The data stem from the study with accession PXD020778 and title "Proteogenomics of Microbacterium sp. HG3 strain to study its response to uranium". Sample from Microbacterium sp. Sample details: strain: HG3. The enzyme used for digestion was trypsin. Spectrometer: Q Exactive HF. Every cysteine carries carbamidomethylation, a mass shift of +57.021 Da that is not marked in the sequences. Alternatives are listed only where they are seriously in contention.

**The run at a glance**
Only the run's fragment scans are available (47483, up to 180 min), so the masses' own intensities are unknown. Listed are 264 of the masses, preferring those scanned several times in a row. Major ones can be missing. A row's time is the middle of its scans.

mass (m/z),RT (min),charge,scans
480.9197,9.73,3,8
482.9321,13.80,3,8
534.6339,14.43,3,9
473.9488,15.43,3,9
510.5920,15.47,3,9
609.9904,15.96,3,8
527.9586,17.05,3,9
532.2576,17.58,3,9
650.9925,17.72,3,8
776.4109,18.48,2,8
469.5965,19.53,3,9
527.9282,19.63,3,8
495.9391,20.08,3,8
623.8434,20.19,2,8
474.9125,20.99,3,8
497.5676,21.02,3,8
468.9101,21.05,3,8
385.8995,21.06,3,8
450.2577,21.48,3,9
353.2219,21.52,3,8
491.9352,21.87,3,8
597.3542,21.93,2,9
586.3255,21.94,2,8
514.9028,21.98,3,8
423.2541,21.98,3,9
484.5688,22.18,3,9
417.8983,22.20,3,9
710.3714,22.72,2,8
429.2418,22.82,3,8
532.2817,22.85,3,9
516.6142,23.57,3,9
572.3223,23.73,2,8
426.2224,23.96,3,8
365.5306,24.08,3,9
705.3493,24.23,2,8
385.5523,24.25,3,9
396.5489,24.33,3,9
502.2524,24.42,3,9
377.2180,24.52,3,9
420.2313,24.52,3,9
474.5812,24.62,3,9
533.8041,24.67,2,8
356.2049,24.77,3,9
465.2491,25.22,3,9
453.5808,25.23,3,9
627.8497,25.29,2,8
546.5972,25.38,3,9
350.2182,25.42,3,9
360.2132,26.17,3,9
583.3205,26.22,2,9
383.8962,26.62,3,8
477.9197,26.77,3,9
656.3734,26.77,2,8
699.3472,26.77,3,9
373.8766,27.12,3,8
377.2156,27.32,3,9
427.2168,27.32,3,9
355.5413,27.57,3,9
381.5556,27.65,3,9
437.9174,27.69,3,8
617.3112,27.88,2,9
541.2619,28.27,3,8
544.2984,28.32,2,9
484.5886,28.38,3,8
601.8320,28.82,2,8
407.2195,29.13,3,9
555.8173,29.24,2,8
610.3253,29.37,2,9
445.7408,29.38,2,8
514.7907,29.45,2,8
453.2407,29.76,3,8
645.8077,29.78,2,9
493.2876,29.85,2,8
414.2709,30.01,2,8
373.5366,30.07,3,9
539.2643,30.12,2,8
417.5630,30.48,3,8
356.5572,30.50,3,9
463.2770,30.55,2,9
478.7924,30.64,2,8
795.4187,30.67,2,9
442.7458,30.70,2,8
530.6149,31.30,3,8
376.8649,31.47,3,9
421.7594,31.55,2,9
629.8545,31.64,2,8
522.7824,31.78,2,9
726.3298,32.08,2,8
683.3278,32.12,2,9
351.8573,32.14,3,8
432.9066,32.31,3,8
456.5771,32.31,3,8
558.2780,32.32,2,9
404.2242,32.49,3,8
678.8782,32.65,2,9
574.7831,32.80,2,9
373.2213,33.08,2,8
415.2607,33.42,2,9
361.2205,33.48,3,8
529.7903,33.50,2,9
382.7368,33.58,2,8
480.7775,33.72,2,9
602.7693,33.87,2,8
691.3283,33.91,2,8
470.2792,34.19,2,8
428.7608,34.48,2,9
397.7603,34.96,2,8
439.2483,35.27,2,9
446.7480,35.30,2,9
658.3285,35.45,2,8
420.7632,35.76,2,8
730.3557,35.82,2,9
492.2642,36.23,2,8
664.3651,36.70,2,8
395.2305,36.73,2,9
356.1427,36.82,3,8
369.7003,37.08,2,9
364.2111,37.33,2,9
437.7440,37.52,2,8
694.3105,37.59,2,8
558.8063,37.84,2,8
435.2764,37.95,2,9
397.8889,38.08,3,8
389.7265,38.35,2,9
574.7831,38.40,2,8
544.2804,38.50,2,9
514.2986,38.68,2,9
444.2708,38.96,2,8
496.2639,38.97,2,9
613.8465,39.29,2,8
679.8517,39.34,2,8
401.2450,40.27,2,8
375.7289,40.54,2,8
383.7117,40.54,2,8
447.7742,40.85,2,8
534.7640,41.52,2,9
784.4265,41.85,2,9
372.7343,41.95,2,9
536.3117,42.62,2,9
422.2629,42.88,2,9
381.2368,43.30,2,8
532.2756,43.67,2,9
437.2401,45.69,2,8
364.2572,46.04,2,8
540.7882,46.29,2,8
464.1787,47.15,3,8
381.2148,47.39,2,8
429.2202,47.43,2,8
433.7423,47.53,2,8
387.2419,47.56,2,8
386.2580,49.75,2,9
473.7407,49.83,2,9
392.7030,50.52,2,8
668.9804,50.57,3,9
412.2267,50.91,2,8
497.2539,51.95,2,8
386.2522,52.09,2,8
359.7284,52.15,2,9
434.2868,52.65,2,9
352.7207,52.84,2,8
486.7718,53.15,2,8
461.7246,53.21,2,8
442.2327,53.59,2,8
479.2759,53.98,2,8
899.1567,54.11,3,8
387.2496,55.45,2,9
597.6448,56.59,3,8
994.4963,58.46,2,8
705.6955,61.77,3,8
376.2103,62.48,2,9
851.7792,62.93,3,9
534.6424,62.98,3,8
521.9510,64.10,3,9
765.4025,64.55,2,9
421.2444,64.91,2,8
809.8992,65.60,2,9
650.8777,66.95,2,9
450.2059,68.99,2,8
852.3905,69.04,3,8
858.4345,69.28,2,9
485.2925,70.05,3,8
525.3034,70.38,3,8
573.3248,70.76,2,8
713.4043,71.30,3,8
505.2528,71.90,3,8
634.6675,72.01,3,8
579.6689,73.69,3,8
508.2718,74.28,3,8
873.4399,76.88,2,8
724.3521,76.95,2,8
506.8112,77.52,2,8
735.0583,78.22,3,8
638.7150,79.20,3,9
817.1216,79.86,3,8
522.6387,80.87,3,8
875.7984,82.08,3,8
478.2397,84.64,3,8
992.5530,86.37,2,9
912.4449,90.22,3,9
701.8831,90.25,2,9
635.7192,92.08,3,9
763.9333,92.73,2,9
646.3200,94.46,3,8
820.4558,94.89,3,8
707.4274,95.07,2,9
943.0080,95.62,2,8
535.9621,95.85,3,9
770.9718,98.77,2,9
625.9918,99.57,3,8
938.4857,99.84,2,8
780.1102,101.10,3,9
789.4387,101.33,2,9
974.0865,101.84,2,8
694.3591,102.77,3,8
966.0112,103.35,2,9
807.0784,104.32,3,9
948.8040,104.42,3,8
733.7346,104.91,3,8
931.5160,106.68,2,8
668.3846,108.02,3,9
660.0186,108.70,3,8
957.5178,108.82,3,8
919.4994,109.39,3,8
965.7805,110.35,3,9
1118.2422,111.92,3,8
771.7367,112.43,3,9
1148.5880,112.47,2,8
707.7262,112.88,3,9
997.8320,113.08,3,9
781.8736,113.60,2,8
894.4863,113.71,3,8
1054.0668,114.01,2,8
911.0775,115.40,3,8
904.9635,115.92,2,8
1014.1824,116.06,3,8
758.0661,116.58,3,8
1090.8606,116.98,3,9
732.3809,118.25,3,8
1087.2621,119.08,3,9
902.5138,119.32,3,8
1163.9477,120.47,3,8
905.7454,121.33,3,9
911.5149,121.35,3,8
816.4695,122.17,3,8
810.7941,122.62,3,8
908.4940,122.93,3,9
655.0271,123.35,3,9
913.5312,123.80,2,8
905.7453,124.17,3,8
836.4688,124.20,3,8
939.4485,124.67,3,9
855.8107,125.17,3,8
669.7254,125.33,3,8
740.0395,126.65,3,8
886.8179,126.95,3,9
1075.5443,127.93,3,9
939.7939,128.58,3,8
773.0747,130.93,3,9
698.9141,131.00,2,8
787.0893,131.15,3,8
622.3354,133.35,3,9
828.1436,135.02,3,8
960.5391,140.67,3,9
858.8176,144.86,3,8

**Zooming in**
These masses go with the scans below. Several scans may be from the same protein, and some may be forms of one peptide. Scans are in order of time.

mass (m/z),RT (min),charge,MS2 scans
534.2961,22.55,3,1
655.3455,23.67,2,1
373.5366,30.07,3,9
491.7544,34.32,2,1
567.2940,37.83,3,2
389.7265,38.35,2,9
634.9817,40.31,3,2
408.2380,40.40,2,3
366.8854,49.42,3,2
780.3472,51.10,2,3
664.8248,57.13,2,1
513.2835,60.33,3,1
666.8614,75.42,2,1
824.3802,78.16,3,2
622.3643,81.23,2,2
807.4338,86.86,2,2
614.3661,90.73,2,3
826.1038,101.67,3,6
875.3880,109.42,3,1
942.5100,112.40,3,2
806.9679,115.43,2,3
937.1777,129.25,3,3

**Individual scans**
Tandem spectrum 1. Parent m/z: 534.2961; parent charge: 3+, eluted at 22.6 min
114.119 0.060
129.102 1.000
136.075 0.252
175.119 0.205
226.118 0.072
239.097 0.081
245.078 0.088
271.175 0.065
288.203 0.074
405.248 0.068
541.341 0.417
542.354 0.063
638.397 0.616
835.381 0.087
Call: KYIDEADKPPVAVR
Conf.: 0.90
Alternative assignments: none
Protein: DNA translocase FtsK (PWF71_09565, A0AAJ5SEI1, Microbacterium maritypicum)
Marked peaks: Imm-Y = 136.075, y1+ = 175.119, int. DE = 245.078, y5++ = 271.175, b3+ = 405.248, y5+ = 541.341, y6+ = 638.397, b7+ = 835.381

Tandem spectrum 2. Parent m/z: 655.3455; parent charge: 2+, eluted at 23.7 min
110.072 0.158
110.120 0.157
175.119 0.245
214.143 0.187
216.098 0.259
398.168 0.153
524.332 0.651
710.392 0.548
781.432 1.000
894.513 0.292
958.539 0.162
Call: EASQIAADHVLR
Conf.: 0.90
Alternative assignments: none
Protein: Phosphoenolpyruvate carboxylase (ppc, A0A4Y4BB56, Microbacterium maritypicum)
Marked peaks: Imm-H = 110.072, y1+ = 175.119, int. SQ = 216.098, b4-H2O+ = 398.168, y4+ = 524.332, y6+ = 710.392, y7+ = 781.432, y8+ = 894.513

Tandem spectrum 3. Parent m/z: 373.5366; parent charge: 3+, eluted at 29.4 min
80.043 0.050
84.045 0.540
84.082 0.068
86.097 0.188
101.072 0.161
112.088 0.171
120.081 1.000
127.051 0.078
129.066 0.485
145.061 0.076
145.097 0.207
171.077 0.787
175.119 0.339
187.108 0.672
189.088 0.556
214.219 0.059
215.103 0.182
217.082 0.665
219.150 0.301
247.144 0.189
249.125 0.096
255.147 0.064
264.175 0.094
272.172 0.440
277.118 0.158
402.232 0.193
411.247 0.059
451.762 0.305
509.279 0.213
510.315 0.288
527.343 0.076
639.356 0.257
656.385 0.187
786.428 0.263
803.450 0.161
Call: TDVFEVRPR
Conf.: 0.99
Alternative assignments: none
Protein: ABC transporter ATP-binding protein (NMQ05_08180, A0ACD4BAW6, Microbacterium maritypicum)
Marked peaks: Imm-E-H2O = 84.045, Imm-R-NH3 = 112.088, Imm-F = 120.081, y1+ = 175.119, int. DV-CO = 187.108, a2+ = 189.088, int. DV = 215.103, b2+ = 217.082, int. VF-CO = 219.150, int. VF = 247.144, int. FE-CO = 249.125, y2-NH3+ = 255.147, y4++ = 264.175, y2+ = 272.172, int. FE = 277.118, y6++ = 402.232, y3-NH3+ = 411.247, y7++ = 451.762, y8++ = 509.279, y4-NH3+ = 510.315, y4+ = 527.343, y5-NH3+ = 639.356, y5+ = 656.385, y6-NH3+ = 786.428, y6+ = 803.450

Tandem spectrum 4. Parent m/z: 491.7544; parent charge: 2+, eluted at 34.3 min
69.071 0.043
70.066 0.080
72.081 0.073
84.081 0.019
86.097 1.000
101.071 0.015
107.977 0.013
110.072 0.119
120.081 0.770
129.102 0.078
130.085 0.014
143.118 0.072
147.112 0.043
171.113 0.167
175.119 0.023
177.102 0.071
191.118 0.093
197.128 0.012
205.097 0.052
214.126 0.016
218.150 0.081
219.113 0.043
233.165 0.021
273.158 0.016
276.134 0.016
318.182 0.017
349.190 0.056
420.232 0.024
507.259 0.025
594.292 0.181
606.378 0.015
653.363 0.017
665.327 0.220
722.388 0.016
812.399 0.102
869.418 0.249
Call: IGFASSAMAK
Conf.: 0.99
Alternative assignments: none
Protein: ABC transporter ATP-binding protein (NMQ05_08180, A0ACD4BAW6, Microbacterium maritypicum)
Marked peaks: Imm-K-NH3 = 84.081, Imm-L/I = 86.097, Imm-F = 120.081, y1-H2O+ = 129.102, y1-NH3+ = 130.085, a2+ = 143.118, y1+ = 147.112, b2+ = 171.113, int. GF-CO = 177.102, int. FA-CO = 191.118, int. GF = 205.097, y2+ = 218.150, int. FA = 219.113, int. GFA = 276.134, b3+ = 318.182, y3+ = 349.190, y4+ = 420.232, y5+ = 507.259, y6+ = 594.292, y7+ = 665.327, y8+ = 812.399, y9+ = 869.418

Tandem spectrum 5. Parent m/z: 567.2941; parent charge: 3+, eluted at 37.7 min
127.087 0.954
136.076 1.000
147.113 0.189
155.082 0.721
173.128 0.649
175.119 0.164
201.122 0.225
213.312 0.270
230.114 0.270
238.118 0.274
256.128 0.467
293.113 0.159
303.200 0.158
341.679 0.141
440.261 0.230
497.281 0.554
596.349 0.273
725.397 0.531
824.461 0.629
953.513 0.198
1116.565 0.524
Call: GPTVTQYEVEVGHGVK
Conf.: 0.99
Alternative assignments: none
Protein: DNA translocase FtsK (PWF71_09565, A0AAJ5SEI1, Microbacterium maritypicum)
Marked peaks: a2+ = 127.087, Imm-Y = 136.076, y1+ = 147.113, b2+ = 155.082, int. TV-CO = 173.128, int. TV = 201.122, int. TQ = 230.114, b3-H2O+ = 238.118, b3+ = 256.128, int. YE = 293.113, y3+ = 303.200, y4+ = 440.261, y5+ = 497.281, y6+ = 596.349, y7+ = 725.397, y8+ = 824.461, y9+ = 953.513, y10+ = 1116.565

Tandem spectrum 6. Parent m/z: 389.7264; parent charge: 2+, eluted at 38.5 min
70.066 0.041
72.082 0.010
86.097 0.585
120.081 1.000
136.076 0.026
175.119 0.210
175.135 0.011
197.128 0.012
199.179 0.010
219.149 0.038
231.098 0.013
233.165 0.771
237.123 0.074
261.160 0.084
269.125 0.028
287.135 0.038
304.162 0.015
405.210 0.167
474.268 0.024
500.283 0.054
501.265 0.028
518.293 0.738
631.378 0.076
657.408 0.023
Call: FIGSLNK
Conf.: 0.90
Alternative assignments: none
Protein: Replicative DNA helicase (NMQ05_04165, A0ACD4B8I9, Microbacterium maritypicum)
Marked peaks: Imm-L/I = 86.097, Imm-F = 120.081, a2+ = 233.165, b2+ = 261.160, b4+ = 405.210, b5-H2O+ = 500.283, y5-NH3+ = 501.265, b5+ = 518.293, y6+ = 631.378

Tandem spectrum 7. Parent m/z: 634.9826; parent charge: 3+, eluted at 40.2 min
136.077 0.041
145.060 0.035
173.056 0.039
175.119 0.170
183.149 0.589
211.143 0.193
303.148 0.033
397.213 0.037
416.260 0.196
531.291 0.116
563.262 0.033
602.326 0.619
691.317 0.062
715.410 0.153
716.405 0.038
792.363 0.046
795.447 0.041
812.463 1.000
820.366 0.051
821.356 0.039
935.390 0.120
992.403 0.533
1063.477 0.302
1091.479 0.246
Call: no reliable match

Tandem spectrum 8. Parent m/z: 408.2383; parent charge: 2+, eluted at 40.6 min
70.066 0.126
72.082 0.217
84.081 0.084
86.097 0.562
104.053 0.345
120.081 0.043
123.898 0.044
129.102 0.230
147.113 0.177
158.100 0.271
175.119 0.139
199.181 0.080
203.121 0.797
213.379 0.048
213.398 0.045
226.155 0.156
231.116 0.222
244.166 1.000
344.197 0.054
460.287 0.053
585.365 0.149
Call: MVLIDPK
Conf.: 0.98
Alternative assignments: none
Protein: DNA translocase FtsK (PWF71_09565, A0AAJ5SEI1, Microbacterium maritypicum)
Marked peaks: Imm-P = 70.066, Imm-V = 72.082, Imm-K-NH3 = 84.081, Imm-L/I = 86.097, Imm-M = 104.053, y1-H2O+ = 129.102, y1+ = 147.113, a2+ = 203.121, y2-H2O+ = 226.155, b2+ = 231.116, y2+ = 244.166, b3+ = 344.197, y5+ = 585.365

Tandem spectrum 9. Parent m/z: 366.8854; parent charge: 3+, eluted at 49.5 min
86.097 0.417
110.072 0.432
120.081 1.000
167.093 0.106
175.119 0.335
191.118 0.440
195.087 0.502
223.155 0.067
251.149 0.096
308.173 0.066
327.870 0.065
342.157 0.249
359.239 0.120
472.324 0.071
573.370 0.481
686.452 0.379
Call: AFGHLTLAIR
Conf.: 0.99
Alternative assignments: none
Protein: Methionine ABC transporter ATP-binding protein (metN, A0A4Y4B6M6, Microbacterium maritypicum)
Marked peaks: Imm-L/I = 86.097, Imm-H = 110.072, Imm-F = 120.081, int. GH-CO = 167.093, y1+ = 175.119, a2+ = 191.118, int. GH = 195.087, int. HL-CO = 223.155, int. HL = 251.149, int. GHL = 308.173, int. FGH = 342.157, y3+ = 359.239, y4+ = 472.324, y5+ = 573.370, y6+ = 686.452

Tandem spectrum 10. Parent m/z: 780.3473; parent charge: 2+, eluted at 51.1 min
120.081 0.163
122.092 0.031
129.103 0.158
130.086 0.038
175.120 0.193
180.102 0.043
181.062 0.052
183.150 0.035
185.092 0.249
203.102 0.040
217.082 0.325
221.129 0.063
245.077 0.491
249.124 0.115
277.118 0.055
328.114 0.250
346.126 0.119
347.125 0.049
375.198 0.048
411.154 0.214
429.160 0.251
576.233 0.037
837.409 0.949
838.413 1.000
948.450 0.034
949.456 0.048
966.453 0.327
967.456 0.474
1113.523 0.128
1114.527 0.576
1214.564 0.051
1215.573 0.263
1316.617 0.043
Call: DETTFEPTTYAER
Conf.: 0.99
Alternative assignments: none
Protein: Uracil phosphoribosyltransferase (upp, A0ACD4B8R1, Microbacterium maritypicum)
Marked peaks: Imm-F = 120.081, y1+ = 175.120, int. TT-H2O = 185.092, int. TT = 203.102, a2+ = 217.082, int. TF-CO = 221.129, b2+ = 245.077, int. TF = 249.124, int. FE = 277.118, b3-H2O+ = 328.114, b3+ = 346.126, y3+ = 375.198, b4-H2O+ = 429.160, b5-H2O+ = 576.233, y7+ = 837.409, y7+ isotope = 838.413, y8-H2O+ = 948.450, y8+ = 966.453, y9+ = 1113.523, y10+ = 1214.564

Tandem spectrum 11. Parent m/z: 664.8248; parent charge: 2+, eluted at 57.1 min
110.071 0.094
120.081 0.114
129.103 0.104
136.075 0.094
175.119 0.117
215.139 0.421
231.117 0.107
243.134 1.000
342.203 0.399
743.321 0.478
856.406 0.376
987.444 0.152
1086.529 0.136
Call: LEVMLGYSDSSK
Conf.: 0.90
Alternative assignments: none
Protein: Phosphoenolpyruvate carboxylase (ppc, A0A4Y4BB56, Microbacterium maritypicum)
Marked peaks: y1-H2O+ = 129.103, Imm-Y = 136.075, a2+ = 215.139, int. VM = 231.117, b2+ = 243.134, b3+ = 342.203, y7+ = 743.321, y8+ = 856.406, y9+ = 987.444

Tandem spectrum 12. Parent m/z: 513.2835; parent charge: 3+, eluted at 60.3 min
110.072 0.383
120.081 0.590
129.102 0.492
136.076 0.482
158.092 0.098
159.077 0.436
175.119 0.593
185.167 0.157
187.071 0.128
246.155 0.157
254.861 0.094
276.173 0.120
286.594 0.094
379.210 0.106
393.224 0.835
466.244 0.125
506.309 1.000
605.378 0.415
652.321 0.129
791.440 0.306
Call: FKLTEQGEVIFAR
Conf.: 0.99
Alternative assignments: none
Protein: Phosphoenolpyruvate carboxylase (ppc, A0A4Y4BB56, Microbacterium maritypicum)
Marked peaks: Imm-F = 120.081, y1-NH3+ = 158.092, int. GE-CO = 159.077, y1+ = 175.119, int. GE = 187.071, y2+ = 246.155, b2+ = 276.173, y3+ = 393.224, y4+ = 506.309, y5+ = 605.378, y7+ = 791.440

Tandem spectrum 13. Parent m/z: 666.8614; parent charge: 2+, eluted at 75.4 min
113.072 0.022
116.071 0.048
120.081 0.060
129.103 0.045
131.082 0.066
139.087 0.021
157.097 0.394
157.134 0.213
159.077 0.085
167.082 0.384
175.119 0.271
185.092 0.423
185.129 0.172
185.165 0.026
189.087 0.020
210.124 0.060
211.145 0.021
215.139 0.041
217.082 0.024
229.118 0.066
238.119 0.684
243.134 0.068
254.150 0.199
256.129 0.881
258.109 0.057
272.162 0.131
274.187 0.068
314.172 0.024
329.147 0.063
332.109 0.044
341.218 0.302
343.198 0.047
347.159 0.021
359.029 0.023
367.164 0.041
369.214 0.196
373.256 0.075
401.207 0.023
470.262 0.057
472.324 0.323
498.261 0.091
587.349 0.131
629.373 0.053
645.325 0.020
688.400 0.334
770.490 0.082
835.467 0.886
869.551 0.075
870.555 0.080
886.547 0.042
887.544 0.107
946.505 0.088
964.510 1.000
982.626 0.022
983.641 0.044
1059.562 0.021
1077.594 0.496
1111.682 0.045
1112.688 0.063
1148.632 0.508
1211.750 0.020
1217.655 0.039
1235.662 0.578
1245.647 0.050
Call: PSALEFTDVVVR
Conf.: 0.99
Alternative assignments: none
Protein: ABC transporter ATP-binding protein (NMQ05_08180, A0ACD4BAW6, Microbacterium maritypicum)
Marked peaks: Imm-F = 120.081, int. SA-CO = 131.082, a2+ = 157.097, int. AL-CO = 157.134, int. SA = 159.077, b2-H2O+ = 167.082, y1+ = 175.119, b2+ = 185.092, int. AL = 185.129, int. TD-CO = 189.087, int. LE-CO = 215.139, int. TD = 217.082, b3-H2O+ = 238.119, int. LE = 243.134, int. SAL-H2O = 254.150, b3+ = 256.129, int. SAL = 272.162, y2+ = 274.187, int. ALE = 314.172, a4+ = 341.218, b4+ = 369.214, y3+ = 373.256, a5+ = 470.262, y4+ = 472.324, b5+ = 498.261, y5+ = 587.349, b6+ = 645.325, y6+ = 688.400, y7+ = 835.467, y8-H2O+ = 946.505, y8+ = 964.510, y9+ = 1077.594, y10+ = 1148.632, y11-H2O+ = 1217.655, y11+ = 1235.662

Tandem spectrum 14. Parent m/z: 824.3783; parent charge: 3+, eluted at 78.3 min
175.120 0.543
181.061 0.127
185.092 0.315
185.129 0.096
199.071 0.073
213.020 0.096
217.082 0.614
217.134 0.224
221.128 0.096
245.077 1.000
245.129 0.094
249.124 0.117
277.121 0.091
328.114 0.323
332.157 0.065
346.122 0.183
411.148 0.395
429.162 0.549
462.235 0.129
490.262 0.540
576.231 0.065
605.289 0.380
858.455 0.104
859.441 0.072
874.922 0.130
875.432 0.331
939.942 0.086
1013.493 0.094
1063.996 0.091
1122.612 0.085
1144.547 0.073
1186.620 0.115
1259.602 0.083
Relative to scan 10, this peptide measures about 911.43 Da heavier. Recurring here: scan 10's b2+, b3+ and y1+.
Call: DETTFEPTTYAERLPDDLSDR
Conf.: 0.90
Alternative assignments: none
Protein: Uracil phosphoribosyltransferase (upp, A0ACD4B8R1, Microbacterium maritypicum)
Marked peaks: y1+ = 175.120, a2+ = 217.082, int. TF-CO = 221.128, b2+ = 245.077, int. TF = 249.124, int. FE = 277.121, b3-H2O+ = 328.114, b3+ = 346.122, b4-H2O+ = 429.162, y4+ = 490.262, b5-H2O+ = 576.231, y5+ = 605.289, y15++ = 874.922

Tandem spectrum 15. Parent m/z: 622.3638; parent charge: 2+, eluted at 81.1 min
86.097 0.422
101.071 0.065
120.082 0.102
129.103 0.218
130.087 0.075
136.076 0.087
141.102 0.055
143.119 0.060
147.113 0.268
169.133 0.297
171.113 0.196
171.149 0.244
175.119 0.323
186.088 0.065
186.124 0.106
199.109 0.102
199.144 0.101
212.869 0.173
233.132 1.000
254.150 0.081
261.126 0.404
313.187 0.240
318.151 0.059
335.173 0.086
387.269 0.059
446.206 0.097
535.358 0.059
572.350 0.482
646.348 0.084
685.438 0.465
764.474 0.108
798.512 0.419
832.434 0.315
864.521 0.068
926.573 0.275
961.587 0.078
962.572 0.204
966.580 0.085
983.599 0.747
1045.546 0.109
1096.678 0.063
Call: M[Oxidation]LGQLLGQVLR
Conf.: 0.99
Alternative assignments: none
Protein: Phosphoenolpyruvate carboxylase (ppc, A0A4Y4BB56, Microbacterium maritypicum)
Marked peaks: Imm-L/I = 86.097, Imm-Q = 101.071, int. LG-CO = 143.119, int. LG = 171.113, y1+ = 175.119, int. GQ = 186.088, a2+ = 233.132, b3-CH4SO+ = 254.150, b2+ = 261.126, b3+ = 318.151, y3+ = 387.269, b4+ = 446.206, y5+ = 572.350, y6+ = 685.438, y7+ = 798.512, y8+ = 926.573, y9-NH3+ = 966.580, y9+ = 983.599, y10+ = 1096.678
Another precursor seems to contribute: VVNVWDVVSAR, 2+, precursor 622.34. Ions: b2+ = 199.144, b3+ = 313.187, y6+ = 646.348, y7+ = 832.434, y9+ = 1045.546

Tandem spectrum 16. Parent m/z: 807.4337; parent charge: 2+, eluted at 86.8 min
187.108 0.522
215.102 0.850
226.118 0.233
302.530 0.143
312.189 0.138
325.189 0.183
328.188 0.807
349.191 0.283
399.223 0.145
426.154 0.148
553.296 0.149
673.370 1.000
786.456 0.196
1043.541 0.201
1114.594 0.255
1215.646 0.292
Call: DVLATAEQLPQVMAK
Conf.: 0.99
Alternative assignments: none
Protein: DNA translocase FtsK (PWF71_09565, A0AAJ5SEI1, Microbacterium maritypicum)
Marked peaks: a2+ = 187.108, b2+ = 215.102, int. PQ = 226.118, int. PQV = 325.189, b3+ = 328.188, y3+ = 349.191, b4+ = 399.223, b6-H2O+ = 553.296, y6+ = 673.370, y7+ = 786.456, y9+ = 1043.541, y10+ = 1114.594, y11+ = 1215.646

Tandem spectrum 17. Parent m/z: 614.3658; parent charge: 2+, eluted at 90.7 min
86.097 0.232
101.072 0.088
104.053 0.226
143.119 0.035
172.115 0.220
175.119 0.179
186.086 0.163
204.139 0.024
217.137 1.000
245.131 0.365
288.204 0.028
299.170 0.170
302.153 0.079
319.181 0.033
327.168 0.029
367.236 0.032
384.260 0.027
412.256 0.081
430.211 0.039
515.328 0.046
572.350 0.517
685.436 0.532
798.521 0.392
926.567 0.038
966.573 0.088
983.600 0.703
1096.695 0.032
Against scan 15, the neutral mass is about 16.00 Da lighter. Shared peaks include scan 15's y1+, y5+, y6+, y7+ and y9+. Moved by the same mass: that scan's b2+ to 245.131, b3+ to 302.153, b4+ to 430.211.
Call: MLGQLLGQVLR
Conf.: 0.99
Alternative assignments: none
Protein: Phosphoenolpyruvate carboxylase (ppc, A0A4Y4BB56, Microbacterium maritypicum)
Marked peaks: Imm-L/I = 86.097, Imm-Q = 101.072, Imm-M = 104.053, y1+ = 175.119, int. GQ = 186.086, a2+ = 217.137, b2+ = 245.131, y2+ = 288.204, int. LGQ = 299.170, b3+ = 302.153, int. LGQL = 412.256, b4+ = 430.211, y4+ = 515.328, y5+ = 572.350, y6+ = 685.436, y7+ = 798.521, y9-NH3+ = 966.573, y9+ = 983.600

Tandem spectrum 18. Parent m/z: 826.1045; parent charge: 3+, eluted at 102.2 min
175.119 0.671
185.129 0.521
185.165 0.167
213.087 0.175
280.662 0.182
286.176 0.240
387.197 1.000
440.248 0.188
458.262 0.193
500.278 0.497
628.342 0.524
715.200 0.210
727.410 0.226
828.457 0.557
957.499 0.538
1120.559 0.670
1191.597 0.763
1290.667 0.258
Call: ALTTALVDAGTTAVAYETVQLPDR
Conf.: 0.99
Alternative assignments: none
Marked peaks: y1+ = 175.119, b2+ = 185.129, int. PD = 213.087, b3+ = 286.176, y3+ = 387.197, b5-H2O+ = 440.248, b5+ = 458.262, y4+ = 500.278, y5+ = 628.342, y6+ = 727.410, y7+ = 828.457, y8+ = 957.499, y9+ = 1120.559, y10+ = 1191.597, y11+ = 1290.667

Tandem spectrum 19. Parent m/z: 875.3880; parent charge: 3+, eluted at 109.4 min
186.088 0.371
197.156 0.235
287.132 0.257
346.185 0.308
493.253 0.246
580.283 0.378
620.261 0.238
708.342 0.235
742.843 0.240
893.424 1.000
Call: GQTADFEDIFAM[Oxidation]FNQGQGASFGGGR
Conf.: 0.90
Alternative assignments: none
Marked peaks: b2+ = 186.088, b3+ = 287.132, y4+ = 346.185, y5+ = 493.253, y6+ = 580.283, b6+ = 620.261, y8+ = 708.342, y10+ = 893.424

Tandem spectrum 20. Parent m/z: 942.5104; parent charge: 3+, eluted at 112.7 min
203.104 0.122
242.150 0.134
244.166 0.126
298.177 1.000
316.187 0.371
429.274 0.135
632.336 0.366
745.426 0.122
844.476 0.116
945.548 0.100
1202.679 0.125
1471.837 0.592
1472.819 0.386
Call: TTLLQLADTLM[Oxidation]HPTAGTVTVLGETLGR
Conf.: 0.80
Alternative assignments: TTLLQLADTLMHPTSGTVTVLGETLGR (prob. 0.10)
More than one peptide fits the precursor and some of the fragments.
Protein: ABC transporter ATP-binding protein (NMQ05_08180, A0ACD4BAW6, Microbacterium maritypicum), if the peptide is right
Marked peaks (first sequence): b2+ = 203.104, int. LQ = 242.150, b3-H2O+ = 298.177, b3+ = 316.187, b4+ = 429.274, y6+ = 632.336, y7+ = 745.426, y9+ = 945.548, y12+ = 1202.679, y15+ = 1471.837

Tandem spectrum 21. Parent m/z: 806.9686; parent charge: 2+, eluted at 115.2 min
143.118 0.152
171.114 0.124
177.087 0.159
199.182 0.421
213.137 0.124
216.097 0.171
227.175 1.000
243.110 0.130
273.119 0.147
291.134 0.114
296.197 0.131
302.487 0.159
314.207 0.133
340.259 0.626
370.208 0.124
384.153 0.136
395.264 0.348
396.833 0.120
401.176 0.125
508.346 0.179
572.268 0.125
Call: LLLLSVSGVAAGLQNTG
Conf.: 0.90
Alternative assignments: none
Protein: Phosphoenolpyruvate carboxylase (ppc, A0A4Y4BB56, Microbacterium maritypicum)
Marked peaks: int. VA-CO = 143.118, int. VA = 171.114, y2+ = 177.087, a2+ = 199.182, int. NT = 216.097, b2+ = 227.175, int. QN = 243.110, y3-H2O+ = 273.119, y3+ = 291.134, int. LLS-H2O = 296.197, int. LLS = 314.207, b3+ = 340.259, int. AGLQ = 370.208, y4-H2O+ = 401.176, y6-NH3+ = 572.268

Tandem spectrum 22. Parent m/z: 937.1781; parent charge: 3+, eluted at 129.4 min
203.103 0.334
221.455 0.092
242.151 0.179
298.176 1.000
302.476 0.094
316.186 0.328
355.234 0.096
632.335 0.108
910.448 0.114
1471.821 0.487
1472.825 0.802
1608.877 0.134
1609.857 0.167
Call: TTLLQLADTLMHPTAGTVTVLGETLGR
Conf.: 0.60
Alternative assignments: none
Protein: ABC transporter ATP-binding protein (NMQ05_08180, A0ACD4BAW6, Microbacterium maritypicum), if the peptide is right
Marked peaks: b2+ = 203.103, int. LQ = 242.151, b3-H2O+ = 298.176, b3+ = 316.186, int. LLQ = 355.234, y6+ = 632.335, y15+ = 1471.821, y15+ isotope = 1472.825, y16+ = 1608.877

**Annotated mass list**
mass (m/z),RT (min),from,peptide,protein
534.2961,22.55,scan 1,KYIDEADKPPVAVR,DNA translocase FtsK (A0AAJ5SEI1)
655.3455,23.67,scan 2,EASQIAADHVLR,ppc
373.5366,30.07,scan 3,TDVFEVRPR,ABC transporter ATP-binding protein (A0ACD4BAW6)
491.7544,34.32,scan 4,IGFASSAMAK,ABC transporter ATP-binding protein (A0ACD4BAW6)
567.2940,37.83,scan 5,GPTVTQYEVEVGHGVK,DNA translocase FtsK (A0AAJ5SEI1)
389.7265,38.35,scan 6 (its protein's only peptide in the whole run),FIGSLNK,Replicative DNA helicase (A0ACD4B8I9) (rests on one peptide)
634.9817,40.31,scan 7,unassigned,-
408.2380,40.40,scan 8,MVLIDPK,DNA translocase FtsK (A0AAJ5SEI1)
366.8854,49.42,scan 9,AFGHLTLAIR,metN
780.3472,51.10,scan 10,DETTFEPTTYAER,upp
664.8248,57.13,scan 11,LEVMLGYSDSSK,ppc
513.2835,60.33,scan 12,FKLTEQGEVIFAR,ppc
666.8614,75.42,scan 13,PSALEFTDVVVR,ABC transporter ATP-binding protein (A0ACD4BAW6)
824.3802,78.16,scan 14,DETTFEPTTYAERLPDDLSDR,upp
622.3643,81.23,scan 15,M[Oxidation]LGQLLGQVLR,ppc
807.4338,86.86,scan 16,DVLATAEQLPQVMAK,DNA translocase FtsK (A0AAJ5SEI1)
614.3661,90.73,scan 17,MLGQLLGQVLR,ppc
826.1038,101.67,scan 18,ALTTALVDAGTTAVAYETVQLPDR,-
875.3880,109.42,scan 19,GQTADFEDIFAM[Oxidation]FNQGQGASFGGGR,-
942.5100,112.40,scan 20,TTLLQLADTLM[Oxidation]HPTAGTVTVLGETLGR (uncertain),"ABC transporter ATP-binding protein (A0ACD4BAW6), if the peptide is right"
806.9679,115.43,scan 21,LLLLSVSGVAAGLQNTG,ppc
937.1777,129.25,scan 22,TTLLQLADTLMHPTAGTVTVLGETLGR (uncertain),"ABC transporter ATP-binding protein (A0ACD4BAW6), if the peptide is right"

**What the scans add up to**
- Scans 1, 5, 8 and 16: 4 peptides of DNA translocase FtsK (PWF71_09565, A0AAJ5SEI1, Microbacterium maritypicum). These scans cover residues 39-52, 420-435, 552-558 and 841-855 of its 911 residues.
- Scans 2, 11, 12, 15, 17 and 21: 5 peptides of Phosphoenolpyruvate carboxylase (ppc, A0A4Y4BB56, Microbacterium maritypicum). These scans cover residues 38-48, 296-307, 549-560, 622-634 and 881-897 of its 897 residues.
- Scans 3, 4 and 13: 3 peptides of ABC transporter ATP-binding protein (NMQ05_08180, A0ACD4BAW6, Microbacterium maritypicum). These scans cover residues 2-13 and 71-89 of its 261 residues. Scans 20 and 22 may belong here too.
- Scans 10 and 14: 2 peptides of Uracil phosphoribosyltransferase (upp, A0ACD4B8R1, Microbacterium maritypicum). These scans cover residues 104-124 of its 210 residues.